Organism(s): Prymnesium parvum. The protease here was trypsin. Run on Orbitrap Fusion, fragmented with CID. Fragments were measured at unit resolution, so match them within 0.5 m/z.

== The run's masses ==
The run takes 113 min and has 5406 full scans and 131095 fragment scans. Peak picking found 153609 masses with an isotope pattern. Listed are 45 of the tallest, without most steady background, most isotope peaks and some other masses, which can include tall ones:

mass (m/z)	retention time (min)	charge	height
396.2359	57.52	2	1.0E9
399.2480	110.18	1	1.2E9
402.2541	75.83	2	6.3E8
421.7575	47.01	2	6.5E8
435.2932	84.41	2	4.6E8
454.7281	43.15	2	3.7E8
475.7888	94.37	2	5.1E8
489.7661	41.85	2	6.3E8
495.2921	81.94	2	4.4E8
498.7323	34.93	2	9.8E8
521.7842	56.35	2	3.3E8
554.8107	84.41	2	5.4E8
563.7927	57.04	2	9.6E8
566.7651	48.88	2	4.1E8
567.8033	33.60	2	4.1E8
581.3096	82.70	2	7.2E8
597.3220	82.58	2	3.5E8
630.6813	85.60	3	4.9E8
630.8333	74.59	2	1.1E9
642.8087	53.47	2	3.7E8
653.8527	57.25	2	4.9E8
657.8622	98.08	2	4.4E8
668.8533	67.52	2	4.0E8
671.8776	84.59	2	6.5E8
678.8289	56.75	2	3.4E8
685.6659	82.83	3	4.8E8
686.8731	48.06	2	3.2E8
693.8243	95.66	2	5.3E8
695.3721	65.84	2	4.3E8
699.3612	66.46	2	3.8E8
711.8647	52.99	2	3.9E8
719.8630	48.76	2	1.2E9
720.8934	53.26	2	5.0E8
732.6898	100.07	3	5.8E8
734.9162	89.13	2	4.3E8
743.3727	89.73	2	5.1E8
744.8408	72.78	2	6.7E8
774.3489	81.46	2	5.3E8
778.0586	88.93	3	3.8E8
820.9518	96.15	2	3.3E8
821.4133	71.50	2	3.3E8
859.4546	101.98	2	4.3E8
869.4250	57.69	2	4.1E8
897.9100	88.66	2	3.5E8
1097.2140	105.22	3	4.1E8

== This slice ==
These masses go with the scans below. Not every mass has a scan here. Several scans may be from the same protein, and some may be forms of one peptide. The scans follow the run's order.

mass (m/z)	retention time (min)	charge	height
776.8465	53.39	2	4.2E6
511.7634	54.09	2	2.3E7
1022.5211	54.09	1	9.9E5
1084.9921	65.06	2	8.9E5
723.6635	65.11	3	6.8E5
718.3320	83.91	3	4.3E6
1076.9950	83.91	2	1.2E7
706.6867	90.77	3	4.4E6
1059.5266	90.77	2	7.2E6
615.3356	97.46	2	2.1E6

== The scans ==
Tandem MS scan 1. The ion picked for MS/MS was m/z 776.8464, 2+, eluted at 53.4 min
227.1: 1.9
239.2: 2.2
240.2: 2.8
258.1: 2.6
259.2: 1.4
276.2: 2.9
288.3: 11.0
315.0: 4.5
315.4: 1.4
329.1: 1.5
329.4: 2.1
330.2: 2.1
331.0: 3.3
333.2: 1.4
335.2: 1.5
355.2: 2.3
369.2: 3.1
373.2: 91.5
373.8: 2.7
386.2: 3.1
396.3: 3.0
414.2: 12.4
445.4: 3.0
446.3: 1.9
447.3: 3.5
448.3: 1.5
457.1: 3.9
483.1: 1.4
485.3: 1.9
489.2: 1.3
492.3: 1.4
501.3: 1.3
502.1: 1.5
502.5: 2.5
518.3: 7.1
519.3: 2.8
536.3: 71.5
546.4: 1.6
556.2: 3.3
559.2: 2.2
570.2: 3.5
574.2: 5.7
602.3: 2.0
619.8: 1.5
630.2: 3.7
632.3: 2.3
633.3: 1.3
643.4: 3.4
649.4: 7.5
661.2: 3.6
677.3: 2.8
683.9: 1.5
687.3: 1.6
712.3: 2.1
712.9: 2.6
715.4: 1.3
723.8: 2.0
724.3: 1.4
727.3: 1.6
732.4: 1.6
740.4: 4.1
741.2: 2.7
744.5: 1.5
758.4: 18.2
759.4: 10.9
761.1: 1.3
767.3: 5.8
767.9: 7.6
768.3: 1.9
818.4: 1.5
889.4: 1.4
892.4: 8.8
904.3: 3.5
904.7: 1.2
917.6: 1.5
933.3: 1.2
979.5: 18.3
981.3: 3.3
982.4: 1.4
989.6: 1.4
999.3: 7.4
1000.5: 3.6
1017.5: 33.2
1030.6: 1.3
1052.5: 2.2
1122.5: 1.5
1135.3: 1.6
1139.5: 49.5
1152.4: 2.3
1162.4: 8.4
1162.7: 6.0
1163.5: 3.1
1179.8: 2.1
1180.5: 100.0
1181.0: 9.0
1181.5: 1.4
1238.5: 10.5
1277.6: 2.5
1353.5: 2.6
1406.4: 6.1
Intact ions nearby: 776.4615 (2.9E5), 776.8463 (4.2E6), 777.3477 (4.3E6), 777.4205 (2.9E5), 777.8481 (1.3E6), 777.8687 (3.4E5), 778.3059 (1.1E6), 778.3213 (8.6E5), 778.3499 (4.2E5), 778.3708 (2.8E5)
Fragment matches:
* 276.2 = y2
* 373.2 = y3
* 536.3 = y4
* 649.4 = y5
* 892.4 = y7
* 979.5 = y8
* 1139.5 = y9
* 1238.5 = y10
* 1353.5 = y11
* 677.3 = y11++
* 712.9 = y12++
* 315.0 = b4
* 414.2 = b5
* 574.2 = b6
* 661.2 = b7
* 904.3 = b9
* 1017.5 = b10
* 1180.5 = b11
* 1277.6 = b12
* 258.1 = y2-H2O
* 355.2 = y3-H2O
* 518.3 = y4-H2O
* 632.3 = y5-NH3
* 396.3 = b5-H2O
* 556.2 = b6-H2O
* 643.4 = b7-H2O
* 758.4 = b8-H2O
* 999.3 = b10-H2O
* 1162.4 = b11-H2O
* 386.2 = a5
* 767.9 = prec-H2O++
* 759.4 = b8-H2O isotope
Candidates:
- GAADVC(cam)SDQIYPEK - 0.99
Protein: Uncharacterized protein (AB1Y20_010186, A0AB34K6F2)

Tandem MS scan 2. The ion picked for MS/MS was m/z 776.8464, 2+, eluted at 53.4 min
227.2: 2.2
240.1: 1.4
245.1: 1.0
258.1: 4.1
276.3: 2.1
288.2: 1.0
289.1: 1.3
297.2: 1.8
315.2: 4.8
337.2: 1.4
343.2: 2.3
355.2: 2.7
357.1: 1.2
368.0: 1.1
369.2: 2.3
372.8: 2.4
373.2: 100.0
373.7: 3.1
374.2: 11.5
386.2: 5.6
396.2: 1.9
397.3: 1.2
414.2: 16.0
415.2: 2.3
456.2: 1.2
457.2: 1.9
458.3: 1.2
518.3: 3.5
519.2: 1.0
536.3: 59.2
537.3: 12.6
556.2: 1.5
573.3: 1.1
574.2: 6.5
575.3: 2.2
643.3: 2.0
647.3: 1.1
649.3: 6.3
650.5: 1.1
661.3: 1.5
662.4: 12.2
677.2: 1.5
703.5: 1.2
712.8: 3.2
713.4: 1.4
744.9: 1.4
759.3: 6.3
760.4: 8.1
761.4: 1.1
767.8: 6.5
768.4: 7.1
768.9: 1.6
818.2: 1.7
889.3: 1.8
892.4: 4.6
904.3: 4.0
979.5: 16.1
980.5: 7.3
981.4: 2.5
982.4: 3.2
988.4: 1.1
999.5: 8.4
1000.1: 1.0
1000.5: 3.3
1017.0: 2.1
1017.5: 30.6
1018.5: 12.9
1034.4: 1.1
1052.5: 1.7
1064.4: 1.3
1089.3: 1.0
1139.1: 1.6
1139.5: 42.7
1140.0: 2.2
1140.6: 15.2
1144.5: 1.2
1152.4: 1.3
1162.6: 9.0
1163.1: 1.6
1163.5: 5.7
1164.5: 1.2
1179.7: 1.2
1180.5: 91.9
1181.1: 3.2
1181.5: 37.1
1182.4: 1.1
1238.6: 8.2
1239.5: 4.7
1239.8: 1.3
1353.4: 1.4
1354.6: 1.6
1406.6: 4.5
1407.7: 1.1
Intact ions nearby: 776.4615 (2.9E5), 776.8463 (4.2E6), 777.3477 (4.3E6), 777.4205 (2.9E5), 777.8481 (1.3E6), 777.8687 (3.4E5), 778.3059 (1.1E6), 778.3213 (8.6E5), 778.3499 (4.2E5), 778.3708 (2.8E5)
Same precursor as scan 1 and at about the same time. Shared peaks include that scan's y3, y4, y5, y7, y8, y9, y10 and y12++.
Fragment matches:
* 276.3 = y2
* 373.2 = y3
* 536.3 = y4
* 649.3 = y5
* 892.4 = y7
* 979.5 = y8
* 1139.5 = y9
* 1238.6 = y10
* 712.8 = y12++
* 315.2 = b4
* 414.2 = b5
* 574.2 = b6
* 904.3 = b9
* 1017.5 = b10
* 1180.5 = b11
* 258.1 = y2-H2O
* 355.2 = y3-H2O
* 518.3 = y4-H2O
* 760.4 = y6-NH3
* 999.5 = b10-H2O
* 1162.6 = b11-H2O
* 386.2 = a5
* 767.8 = prec-H2O++
* 415.2 = b5 isotope
* 537.3 = y4 isotope
* 575.3 = b6 isotope
* 650.5 = y5 isotope
* 761.4 = y6-NH3 isotope
* 980.5 = y8 isotope
* 1018.5 = b10 isotope
* 1239.5 = y10 isotope
Candidates:
- GAADVC(cam)SDQIYPEK - 0.99
Protein: Uncharacterized protein (AB1Y20_010186, A0AB34K6F2)

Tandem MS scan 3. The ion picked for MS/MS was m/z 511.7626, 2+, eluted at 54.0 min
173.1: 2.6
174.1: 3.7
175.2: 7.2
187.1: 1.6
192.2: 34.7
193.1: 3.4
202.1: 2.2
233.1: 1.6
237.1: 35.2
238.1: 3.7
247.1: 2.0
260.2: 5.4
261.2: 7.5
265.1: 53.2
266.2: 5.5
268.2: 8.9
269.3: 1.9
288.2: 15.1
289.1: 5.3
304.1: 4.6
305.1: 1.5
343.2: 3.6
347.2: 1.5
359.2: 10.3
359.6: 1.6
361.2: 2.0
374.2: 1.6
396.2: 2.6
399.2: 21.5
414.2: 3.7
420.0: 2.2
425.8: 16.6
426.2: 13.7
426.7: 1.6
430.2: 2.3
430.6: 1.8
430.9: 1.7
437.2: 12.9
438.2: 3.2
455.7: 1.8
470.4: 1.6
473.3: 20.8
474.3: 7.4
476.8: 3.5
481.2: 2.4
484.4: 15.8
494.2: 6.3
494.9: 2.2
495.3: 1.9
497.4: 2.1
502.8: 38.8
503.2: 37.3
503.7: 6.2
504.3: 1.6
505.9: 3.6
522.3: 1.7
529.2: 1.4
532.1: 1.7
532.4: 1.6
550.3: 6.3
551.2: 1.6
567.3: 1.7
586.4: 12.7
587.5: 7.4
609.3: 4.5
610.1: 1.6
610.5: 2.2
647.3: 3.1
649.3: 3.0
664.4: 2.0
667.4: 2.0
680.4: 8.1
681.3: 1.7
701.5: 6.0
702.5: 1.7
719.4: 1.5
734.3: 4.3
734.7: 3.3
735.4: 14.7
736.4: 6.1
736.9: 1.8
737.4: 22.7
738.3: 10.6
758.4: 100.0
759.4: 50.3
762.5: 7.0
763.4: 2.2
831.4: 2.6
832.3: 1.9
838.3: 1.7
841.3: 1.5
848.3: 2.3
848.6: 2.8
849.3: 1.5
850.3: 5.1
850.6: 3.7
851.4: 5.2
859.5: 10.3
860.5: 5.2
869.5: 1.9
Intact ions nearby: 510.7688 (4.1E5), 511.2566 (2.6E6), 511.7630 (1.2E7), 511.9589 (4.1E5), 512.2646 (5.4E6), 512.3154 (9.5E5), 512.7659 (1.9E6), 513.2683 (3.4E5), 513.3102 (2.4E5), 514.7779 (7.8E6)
Fragment matches:
* 175.2 = y1
* 288.2 = y2
* 359.2 = y3
* 473.3 = y4
* 586.4 = y5
* 701.5 = y6
* 758.4 = y7
* 859.5 = y8
* 265.1 = b2
* 437.2 = b4
* 550.3 = b5
* 664.4 = b6
* 735.4 = b7
* 304.1 = b3-H2O
* 647.3 = b6-NH3
* 831.4 = b8-NH3
* 237.1 = a2
* 502.8 = prec-H2O++
* 438.2 = b4 isotope
* 474.3 = y4 isotope
* 551.2 = b5 isotope
* 702.5 = y6 isotope
* 736.4 = b7 isotope
* 759.4 = y7 isotope
* 860.5 = y8 isotope
Candidates:
- YTGDLNALR - 0.99
Protein: Mitochondrial-processing peptidase subunit beta (AB1Y20_022992, A0AB34JEX8)

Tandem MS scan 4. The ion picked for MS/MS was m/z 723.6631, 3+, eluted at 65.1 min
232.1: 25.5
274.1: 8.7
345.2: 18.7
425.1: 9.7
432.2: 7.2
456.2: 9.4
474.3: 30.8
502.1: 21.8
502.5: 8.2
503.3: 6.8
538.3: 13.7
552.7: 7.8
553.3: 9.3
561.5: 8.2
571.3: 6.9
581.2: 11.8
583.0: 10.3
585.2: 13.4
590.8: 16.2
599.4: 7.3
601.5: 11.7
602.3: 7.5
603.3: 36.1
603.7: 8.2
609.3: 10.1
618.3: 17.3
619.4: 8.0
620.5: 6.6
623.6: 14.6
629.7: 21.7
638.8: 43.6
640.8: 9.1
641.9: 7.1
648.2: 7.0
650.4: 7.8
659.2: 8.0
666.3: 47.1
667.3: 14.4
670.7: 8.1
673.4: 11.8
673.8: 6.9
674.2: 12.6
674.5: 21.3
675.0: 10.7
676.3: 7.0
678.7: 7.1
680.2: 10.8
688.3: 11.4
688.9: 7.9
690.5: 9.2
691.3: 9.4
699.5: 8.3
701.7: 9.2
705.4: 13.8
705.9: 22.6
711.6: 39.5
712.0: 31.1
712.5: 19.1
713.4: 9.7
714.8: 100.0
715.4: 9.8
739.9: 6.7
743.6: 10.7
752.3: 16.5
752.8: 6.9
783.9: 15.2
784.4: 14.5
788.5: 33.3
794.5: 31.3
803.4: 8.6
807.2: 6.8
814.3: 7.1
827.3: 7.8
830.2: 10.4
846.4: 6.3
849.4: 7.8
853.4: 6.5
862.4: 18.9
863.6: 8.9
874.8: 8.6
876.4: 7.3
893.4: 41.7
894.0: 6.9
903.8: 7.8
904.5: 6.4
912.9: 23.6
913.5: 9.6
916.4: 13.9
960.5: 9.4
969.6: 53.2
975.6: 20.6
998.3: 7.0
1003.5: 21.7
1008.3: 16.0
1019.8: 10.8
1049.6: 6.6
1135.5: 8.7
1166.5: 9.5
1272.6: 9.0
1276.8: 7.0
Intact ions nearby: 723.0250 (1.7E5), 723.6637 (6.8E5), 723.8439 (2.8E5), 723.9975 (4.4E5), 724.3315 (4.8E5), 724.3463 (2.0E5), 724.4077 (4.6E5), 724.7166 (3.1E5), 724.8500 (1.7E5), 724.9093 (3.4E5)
Fragment matches:
* 232.1 = y2
* 345.2 = y3
* 474.3 = y4
* 603.3 = y5
* 788.5 = y7
* 916.4 = y8
* 502.5 = y9++
* 552.7 = y10++
* 638.8 = y12++
* 688.3 = y13++
* 752.3 = y14++
* 425.1 = b3
* 538.3 = b4
* 666.3 = b5
* 794.5 = b6
* 893.4 = b7
* 1166.5 = b10
* 691.3 = b12++
* 783.9 = b14++
* 912.9 = b16++
* 969.6 = b17++
* 456.2 = y4-H2O
* 648.2 = b5-H2O
* 876.4 = b7-NH3
* 618.3 = b11-H2O++
* 960.5 = b17-H2O++
* 1003.5 = y9 or y18++
* 667.3 = b5 isotope
Candidates:
- YNM(ox)LQQVDGTSQNAEEIGR - 0.99
Protein: Mitochondrial-processing peptidase subunit beta (AB1Y20_022992, A0AB34JEX8)

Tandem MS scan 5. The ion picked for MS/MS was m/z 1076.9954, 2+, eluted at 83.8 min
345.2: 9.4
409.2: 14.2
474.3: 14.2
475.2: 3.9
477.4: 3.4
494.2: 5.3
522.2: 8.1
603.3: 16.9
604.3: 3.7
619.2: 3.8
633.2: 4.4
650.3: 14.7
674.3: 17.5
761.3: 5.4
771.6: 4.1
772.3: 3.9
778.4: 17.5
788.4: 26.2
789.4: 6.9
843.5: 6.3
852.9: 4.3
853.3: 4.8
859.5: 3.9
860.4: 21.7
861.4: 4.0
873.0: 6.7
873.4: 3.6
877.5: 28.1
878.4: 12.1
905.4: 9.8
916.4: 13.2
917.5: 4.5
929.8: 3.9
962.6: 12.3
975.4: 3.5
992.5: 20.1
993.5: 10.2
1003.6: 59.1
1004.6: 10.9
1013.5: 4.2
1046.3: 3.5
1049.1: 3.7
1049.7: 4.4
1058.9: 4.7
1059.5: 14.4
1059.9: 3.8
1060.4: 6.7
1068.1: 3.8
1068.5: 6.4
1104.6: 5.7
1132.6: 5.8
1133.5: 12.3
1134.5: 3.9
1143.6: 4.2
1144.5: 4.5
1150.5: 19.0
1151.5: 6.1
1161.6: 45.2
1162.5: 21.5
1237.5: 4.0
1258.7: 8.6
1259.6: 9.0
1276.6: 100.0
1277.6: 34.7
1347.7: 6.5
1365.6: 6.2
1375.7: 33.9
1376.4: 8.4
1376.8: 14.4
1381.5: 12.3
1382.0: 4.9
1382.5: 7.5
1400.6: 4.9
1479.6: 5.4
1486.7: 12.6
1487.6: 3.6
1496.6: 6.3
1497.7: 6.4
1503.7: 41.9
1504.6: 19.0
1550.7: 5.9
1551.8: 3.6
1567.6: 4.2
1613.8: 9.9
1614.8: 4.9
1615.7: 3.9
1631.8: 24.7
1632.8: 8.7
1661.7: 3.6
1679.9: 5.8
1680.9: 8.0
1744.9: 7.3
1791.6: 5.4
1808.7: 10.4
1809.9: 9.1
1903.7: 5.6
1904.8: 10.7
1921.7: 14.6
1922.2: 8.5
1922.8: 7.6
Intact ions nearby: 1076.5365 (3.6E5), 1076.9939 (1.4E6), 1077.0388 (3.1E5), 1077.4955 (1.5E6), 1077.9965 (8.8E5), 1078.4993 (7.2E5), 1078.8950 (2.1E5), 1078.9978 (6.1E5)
Compared with scan 4, this peptide measures about 15.99 Da lighter. Shared peaks include scan 4's y3, y4, y5, y7 and y8. Moved by the same mass: scan 4's b3 to 409.2, b4 to 522.2, b5 to 650.3, b6 to 778.4, b7 to 877.5.
Fragment matches:
* 345.2 = y3
* 474.3 = y4
* 603.3 = y5
* 674.3 = y6
* 788.4 = y7
* 916.4 = y8
* 1003.6 = y9
* 1104.6 = y10
* 1161.6 = y11
* 1276.6 = y12
* 1375.7 = y13
* 1503.7 = y14
* 1631.8 = y15
* 1744.9 = y16
* 873.0 = y16++
* 409.2 = b3
* 522.2 = b4
* 650.3 = b5
* 778.4 = b6
* 877.5 = b7
* 992.5 = b8
* 1150.5 = b10
* 1237.5 = b11
* 1365.6 = b12
* 1479.6 = b13
* 1550.7 = b14
* 1679.9 = b15
* 1808.7 = b16
* 1143.6 = y11-H2O
* 1144.5 = y11-NH3
* 1258.7 = y12-H2O
* 1259.6 = y12-NH3
* 1486.7 = y14-NH3
* 1613.8 = y15-H2O
* 633.2 = b5-NH3
* 761.3 = b6-NH3
* 859.5 = b7-H2O
* 860.4 = b7-NH3
* 975.4 = b8-NH3
* 1132.6 = b10-H2O
* 1133.5 = b10-NH3
* 1347.7 = b12-H2O
* 1661.7 = b15-H2O
* 494.2 = a4
* 1068.1 = prec-H2O++
* 475.2 = y4 isotope
* 604.3 = y5 isotope
* 789.4 = y7 isotope
* 861.4 = b7-NH3 isotope
* 878.4 = b7 isotope
* 917.5 = y8 isotope
* 993.5 = b8 isotope
* 1004.6 = y9 isotope
* 1134.5 = b10-NH3 isotope
* 1151.5 = b10 isotope
* 1162.5 = y11 isotope
* 1277.6 = y12 isotope
* 1487.6 = y14-NH3 isotope
* 1504.6 = y14 isotope
* 1551.8 = b14 isotope
* 1632.8 = y15 isotope
* 1809.9 = b16 isotope
Candidates:
- YNMLQQVDGTSQNAEEIGR - 0.99
Protein: Mitochondrial-processing peptidase subunit beta (AB1Y20_022992, A0AB34JEX8)

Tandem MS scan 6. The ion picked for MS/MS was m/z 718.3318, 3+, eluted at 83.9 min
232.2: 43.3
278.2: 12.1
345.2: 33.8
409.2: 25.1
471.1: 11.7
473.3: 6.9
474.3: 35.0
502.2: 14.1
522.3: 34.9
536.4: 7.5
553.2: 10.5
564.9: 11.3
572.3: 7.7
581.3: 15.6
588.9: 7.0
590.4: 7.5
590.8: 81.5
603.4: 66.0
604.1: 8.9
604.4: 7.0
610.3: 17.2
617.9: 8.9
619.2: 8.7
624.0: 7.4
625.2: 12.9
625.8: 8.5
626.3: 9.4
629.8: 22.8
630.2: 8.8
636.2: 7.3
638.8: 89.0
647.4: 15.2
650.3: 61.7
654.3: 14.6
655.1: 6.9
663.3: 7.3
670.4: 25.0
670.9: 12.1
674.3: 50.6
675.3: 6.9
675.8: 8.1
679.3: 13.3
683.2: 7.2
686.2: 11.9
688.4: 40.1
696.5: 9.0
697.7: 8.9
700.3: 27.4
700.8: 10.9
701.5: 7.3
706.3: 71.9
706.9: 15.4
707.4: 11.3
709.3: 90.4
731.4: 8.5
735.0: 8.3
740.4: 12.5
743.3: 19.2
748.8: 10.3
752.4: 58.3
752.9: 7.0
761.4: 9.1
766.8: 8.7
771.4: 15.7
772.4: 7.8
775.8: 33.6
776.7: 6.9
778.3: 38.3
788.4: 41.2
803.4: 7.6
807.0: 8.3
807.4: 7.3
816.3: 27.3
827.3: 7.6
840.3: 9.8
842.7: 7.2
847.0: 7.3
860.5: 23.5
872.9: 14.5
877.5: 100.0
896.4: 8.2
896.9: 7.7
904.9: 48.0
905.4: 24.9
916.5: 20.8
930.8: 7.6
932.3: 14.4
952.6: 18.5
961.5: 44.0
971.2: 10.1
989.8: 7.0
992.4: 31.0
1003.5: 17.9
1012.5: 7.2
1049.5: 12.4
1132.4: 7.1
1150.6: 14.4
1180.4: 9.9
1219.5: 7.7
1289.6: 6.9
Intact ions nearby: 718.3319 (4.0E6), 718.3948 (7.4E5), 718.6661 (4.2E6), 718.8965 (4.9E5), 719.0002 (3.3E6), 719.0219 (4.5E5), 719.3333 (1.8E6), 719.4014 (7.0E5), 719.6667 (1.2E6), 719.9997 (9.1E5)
Same neutral mass as scan 5, at another charge and at about the same time. Recurring here: that scan's y3, y4, y5, y6, y7, y8, y9 and y16++.
Fragment matches:
* 232.2 = y2
* 345.2 = y3
* 474.3 = y4
* 603.4 = y5
* 674.3 = y6
* 788.4 = y7
* 916.5 = y8
* 1003.5 = y9
* 502.2 = y9++
* 581.3 = y11++
* 638.8 = y12++
* 688.4 = y13++
* 752.4 = y14++
* 816.3 = y15++
* 872.9 = y16++
* 278.2 = b2
* 409.2 = b3
* 522.3 = b4
* 650.3 = b5
* 778.3 = b6
* 877.5 = b7
* 992.4 = b8
* 1049.5 = b9
* 1150.6 = b10
* 619.2 = b11++
* 740.4 = b13++
* 775.8 = b14++
* 840.3 = b15++
* 904.9 = b16++
* 961.5 = b17++
* 771.4 = y7-NH3
* 572.3 = y11-H2O++
* 807.4 = y15-H2O++
* 1132.4 = b10-H2O
* 1219.5 = b11-H2O
* 610.3 = b11-H2O++
* 731.4 = b13-H2O++
* 952.6 = b17-H2O++
* 675.3 = y6 isotope
* 772.4 = y7-NH3 isotope
Candidates:
- YNMLQQVDGTSQNAEEIGR - 0.99
Protein: Mitochondrial-processing peptidase subunit beta (AB1Y20_022992, A0AB34JEX8)

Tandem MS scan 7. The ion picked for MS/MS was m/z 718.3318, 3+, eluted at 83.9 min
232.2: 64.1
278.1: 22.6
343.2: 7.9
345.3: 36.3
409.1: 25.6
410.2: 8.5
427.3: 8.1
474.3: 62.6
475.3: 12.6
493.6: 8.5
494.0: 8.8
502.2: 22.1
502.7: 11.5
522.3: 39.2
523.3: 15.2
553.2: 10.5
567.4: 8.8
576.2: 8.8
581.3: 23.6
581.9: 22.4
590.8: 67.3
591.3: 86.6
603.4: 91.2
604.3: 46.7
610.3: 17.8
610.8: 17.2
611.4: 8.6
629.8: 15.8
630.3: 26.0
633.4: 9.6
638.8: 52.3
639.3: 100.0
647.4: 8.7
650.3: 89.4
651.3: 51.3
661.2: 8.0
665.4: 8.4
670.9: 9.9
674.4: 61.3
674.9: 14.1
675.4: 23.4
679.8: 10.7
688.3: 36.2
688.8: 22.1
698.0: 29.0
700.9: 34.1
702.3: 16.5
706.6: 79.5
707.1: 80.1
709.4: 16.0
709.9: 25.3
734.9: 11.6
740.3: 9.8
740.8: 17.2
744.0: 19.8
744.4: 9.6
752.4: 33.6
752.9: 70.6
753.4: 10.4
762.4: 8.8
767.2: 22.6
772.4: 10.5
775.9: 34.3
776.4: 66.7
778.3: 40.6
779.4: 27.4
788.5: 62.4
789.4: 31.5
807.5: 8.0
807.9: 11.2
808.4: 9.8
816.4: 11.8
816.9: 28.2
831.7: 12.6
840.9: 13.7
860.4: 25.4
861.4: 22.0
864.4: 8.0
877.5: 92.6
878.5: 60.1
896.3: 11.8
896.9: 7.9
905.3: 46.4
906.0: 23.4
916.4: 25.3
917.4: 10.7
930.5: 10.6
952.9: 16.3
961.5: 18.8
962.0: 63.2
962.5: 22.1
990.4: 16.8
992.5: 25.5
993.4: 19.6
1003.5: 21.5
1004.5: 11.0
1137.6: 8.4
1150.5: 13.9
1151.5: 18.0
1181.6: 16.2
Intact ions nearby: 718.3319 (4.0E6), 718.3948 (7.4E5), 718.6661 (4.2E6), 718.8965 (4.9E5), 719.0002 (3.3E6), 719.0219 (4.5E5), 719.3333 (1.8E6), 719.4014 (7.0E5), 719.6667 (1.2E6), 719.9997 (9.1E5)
Same precursor as scan 6 and at about the same time. The peaks in common include scan 6's y8, y9, y9++, y11++, y12++, y13++, y14++ and y15++.
Fragment matches:
* 232.2 = y2
* 345.3 = y3
* 474.3 = y4
* 603.4 = y5
* 674.4 = y6
* 788.5 = y7
* 916.4 = y8
* 1003.5 = y9
* 502.2 = y9++
* 581.3 = y11++
* 638.8 = y12++
* 688.3 = y13++
* 752.4 = y14++
* 816.4 = y15++
* 278.1 = b2
* 409.1 = b3
* 522.3 = b4
* 650.3 = b5
* 778.3 = b6
* 877.5 = b7
* 992.5 = b8
* 1150.5 = b10
* 775.9 = b14++
* 905.3 = b16++
* 961.5 = b17++
* 860.4 = b7-NH3
* 410.2 = b3 isotope
* 475.3 = y4 isotope
* 523.3 = b4 isotope
* 604.3 = y5 isotope
* 789.4 = y7 isotope
* 878.5 = b7 isotope
* 917.4 = y8 isotope
* 993.4 = b8 isotope
* 1004.5 = y9 isotope
Candidates:
- YNMLQQVDGTSQNAEEIGR - 0.99
Protein: Mitochondrial-processing peptidase subunit beta (AB1Y20_022992, A0AB34JEX8)

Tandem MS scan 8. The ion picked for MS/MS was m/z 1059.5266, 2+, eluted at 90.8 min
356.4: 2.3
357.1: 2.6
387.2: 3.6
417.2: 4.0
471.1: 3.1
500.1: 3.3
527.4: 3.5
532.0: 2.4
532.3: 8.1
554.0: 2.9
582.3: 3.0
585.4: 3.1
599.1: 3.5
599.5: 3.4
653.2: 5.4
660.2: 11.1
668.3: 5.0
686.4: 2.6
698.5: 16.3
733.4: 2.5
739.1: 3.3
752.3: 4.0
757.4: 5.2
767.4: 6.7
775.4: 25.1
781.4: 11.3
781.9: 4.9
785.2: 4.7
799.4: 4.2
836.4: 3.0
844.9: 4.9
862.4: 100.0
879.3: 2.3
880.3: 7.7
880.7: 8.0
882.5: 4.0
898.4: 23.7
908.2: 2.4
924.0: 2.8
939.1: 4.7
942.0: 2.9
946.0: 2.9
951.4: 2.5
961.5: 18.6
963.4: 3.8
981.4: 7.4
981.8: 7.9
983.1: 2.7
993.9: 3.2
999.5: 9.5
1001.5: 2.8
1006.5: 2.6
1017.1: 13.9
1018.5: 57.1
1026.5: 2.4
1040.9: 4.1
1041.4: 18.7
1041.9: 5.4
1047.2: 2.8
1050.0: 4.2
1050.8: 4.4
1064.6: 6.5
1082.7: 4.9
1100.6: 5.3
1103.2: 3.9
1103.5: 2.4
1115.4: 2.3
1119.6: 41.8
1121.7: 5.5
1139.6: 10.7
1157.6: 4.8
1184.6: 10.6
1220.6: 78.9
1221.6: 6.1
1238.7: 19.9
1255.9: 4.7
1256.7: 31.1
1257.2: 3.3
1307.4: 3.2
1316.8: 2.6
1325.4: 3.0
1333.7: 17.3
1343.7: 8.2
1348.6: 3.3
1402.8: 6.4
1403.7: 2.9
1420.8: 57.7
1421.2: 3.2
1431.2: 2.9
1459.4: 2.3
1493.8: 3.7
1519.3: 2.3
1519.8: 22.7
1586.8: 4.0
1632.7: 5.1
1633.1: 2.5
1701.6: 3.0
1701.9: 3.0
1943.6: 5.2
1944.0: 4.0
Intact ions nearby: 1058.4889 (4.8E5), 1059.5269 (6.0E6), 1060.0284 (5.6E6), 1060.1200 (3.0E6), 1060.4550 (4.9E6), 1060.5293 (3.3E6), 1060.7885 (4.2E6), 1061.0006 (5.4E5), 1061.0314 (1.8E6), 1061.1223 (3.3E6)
Fragment matches:
* 417.2 = y3
* 532.3 = y4
* 660.2 = y5
* 775.4 = y6
* 862.4 = y7
* 961.5 = y8
* 1018.5 = y9
* 1119.6 = y10
* 1220.6 = y11
* 1333.7 = y12
* 1420.8 = y13
* 1519.8 = y14
* 946.0 = y17++
* 599.5 = b5
* 698.5 = b6
* 898.4 = b8
* 999.5 = b9
* 1100.6 = b10
* 1157.6 = b11
* 1256.7 = b12
* 1343.7 = b13
* 1586.8 = b15
* 1701.9 = b16
* 1944.0 = b18
* 582.3 = b5-NH3
* 767.4 = b7-H2O
* 1082.7 = b10-H2O
* 1139.6 = b11-H2O
* 1238.7 = b12-H2O
* 1221.6 = y11 isotope
Candidates:
- VQEEIVSLTTGVSDQDLER - 0.99
Protein: Mitochondrial-processing peptidase subunit beta (AB1Y20_022992, A0AB34JEX8)

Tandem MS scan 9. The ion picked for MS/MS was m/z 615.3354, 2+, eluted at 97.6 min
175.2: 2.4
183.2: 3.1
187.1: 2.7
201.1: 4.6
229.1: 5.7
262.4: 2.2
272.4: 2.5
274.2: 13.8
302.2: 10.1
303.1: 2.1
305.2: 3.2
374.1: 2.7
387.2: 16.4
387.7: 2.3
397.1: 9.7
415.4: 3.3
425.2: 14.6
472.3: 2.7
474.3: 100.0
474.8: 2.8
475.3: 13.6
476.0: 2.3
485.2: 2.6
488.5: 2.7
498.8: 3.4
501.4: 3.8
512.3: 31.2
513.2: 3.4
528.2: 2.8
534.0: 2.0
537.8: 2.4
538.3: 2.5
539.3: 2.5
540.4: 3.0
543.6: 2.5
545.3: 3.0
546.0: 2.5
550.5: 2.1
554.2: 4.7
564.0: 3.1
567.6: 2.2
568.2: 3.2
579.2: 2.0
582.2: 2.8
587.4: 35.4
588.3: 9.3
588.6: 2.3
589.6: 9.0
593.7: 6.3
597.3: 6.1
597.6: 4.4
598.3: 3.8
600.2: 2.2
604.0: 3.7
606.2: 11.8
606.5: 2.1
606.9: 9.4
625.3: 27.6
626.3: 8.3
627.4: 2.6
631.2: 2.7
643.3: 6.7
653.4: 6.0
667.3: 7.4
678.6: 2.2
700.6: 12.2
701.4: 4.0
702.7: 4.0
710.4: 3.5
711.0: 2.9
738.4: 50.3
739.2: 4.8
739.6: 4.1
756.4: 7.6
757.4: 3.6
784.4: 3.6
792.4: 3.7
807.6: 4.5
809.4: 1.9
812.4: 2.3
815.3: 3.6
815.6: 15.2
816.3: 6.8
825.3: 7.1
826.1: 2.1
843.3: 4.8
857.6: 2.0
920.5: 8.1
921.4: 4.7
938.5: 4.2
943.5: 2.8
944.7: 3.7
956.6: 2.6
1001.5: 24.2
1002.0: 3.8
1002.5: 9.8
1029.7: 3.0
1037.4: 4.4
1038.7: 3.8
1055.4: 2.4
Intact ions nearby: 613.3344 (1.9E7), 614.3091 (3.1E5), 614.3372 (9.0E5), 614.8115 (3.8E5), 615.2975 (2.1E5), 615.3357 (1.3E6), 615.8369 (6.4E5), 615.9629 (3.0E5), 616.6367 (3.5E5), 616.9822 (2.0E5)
Fragment matches:
* 175.2 = y1
* 274.2 = y2
* 474.3 = y4
* 587.4 = y5
* 700.6 = y6
* 815.6 = y7
* 1001.5 = y9
* 229.1 = b2
* 643.3 = b6
* 756.4 = b7
* 397.1 = b4-H2O
* 512.3 = b5-H2O
* 625.3 = b6-H2O
* 738.4 = b7-H2O
* 938.5 = b9-H2O
* 201.1 = a2
* 387.2 = y3 or a4
* 606.2 = prec-H2O++
* 513.2 = b5-H2O isotope
* 588.3 = y5 isotope
* 626.3 = b6-H2O isotope
* 701.4 = y6 isotope
* 739.2 = b7-H2O isotope
* 757.4 = b7 isotope
Candidates:
- EVGEDLISLVR - 0.99
Protein: Uncharacterized protein (AB1Y20_022473, A0AB34JIY7)

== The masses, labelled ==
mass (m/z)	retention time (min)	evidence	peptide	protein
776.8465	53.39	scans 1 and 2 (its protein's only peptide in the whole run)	GAADVC(cam)SDQIYPEK	Uncharacterized protein (A0AB34K6F2) (rests on one peptide)
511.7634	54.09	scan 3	YTGDLNALR	Mitochondrial-processing peptidase subunit beta (A0AB34JEX8)
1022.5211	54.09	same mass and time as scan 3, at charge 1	YTGDLNALR	Mitochondrial-processing peptidase subunit beta (A0AB34JEX8)
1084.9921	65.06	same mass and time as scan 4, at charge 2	YNM(ox)LQQVDGTSQNAEEIGR	Mitochondrial-processing peptidase subunit beta (A0AB34JEX8)
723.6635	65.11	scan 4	YNM(ox)LQQVDGTSQNAEEIGR	Mitochondrial-processing peptidase subunit beta (A0AB34JEX8)
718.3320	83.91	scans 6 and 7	YNMLQQVDGTSQNAEEIGR	Mitochondrial-processing peptidase subunit beta (A0AB34JEX8)
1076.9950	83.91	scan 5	YNMLQQVDGTSQNAEEIGR	Mitochondrial-processing peptidase subunit beta (A0AB34JEX8)
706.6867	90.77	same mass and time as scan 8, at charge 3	VQEEIVSLTTGVSDQDLER	Mitochondrial-processing peptidase subunit beta (A0AB34JEX8)
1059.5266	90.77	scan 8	VQEEIVSLTTGVSDQDLER	Mitochondrial-processing peptidase subunit beta (A0AB34JEX8)
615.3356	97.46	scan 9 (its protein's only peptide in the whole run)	EVGEDLISLVR	Uncharacterized protein (A0AB34JIY7) (rests on one peptide)

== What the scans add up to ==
- Scans 3, 4, 5, 6, 7 and 8: 3 peptides of Mitochondrial-processing peptidase subunit beta (AB1Y20_022992, A0AB34JEX8). These scans cover residues 353-371, 378-396 and 446-454 of its 462 residues.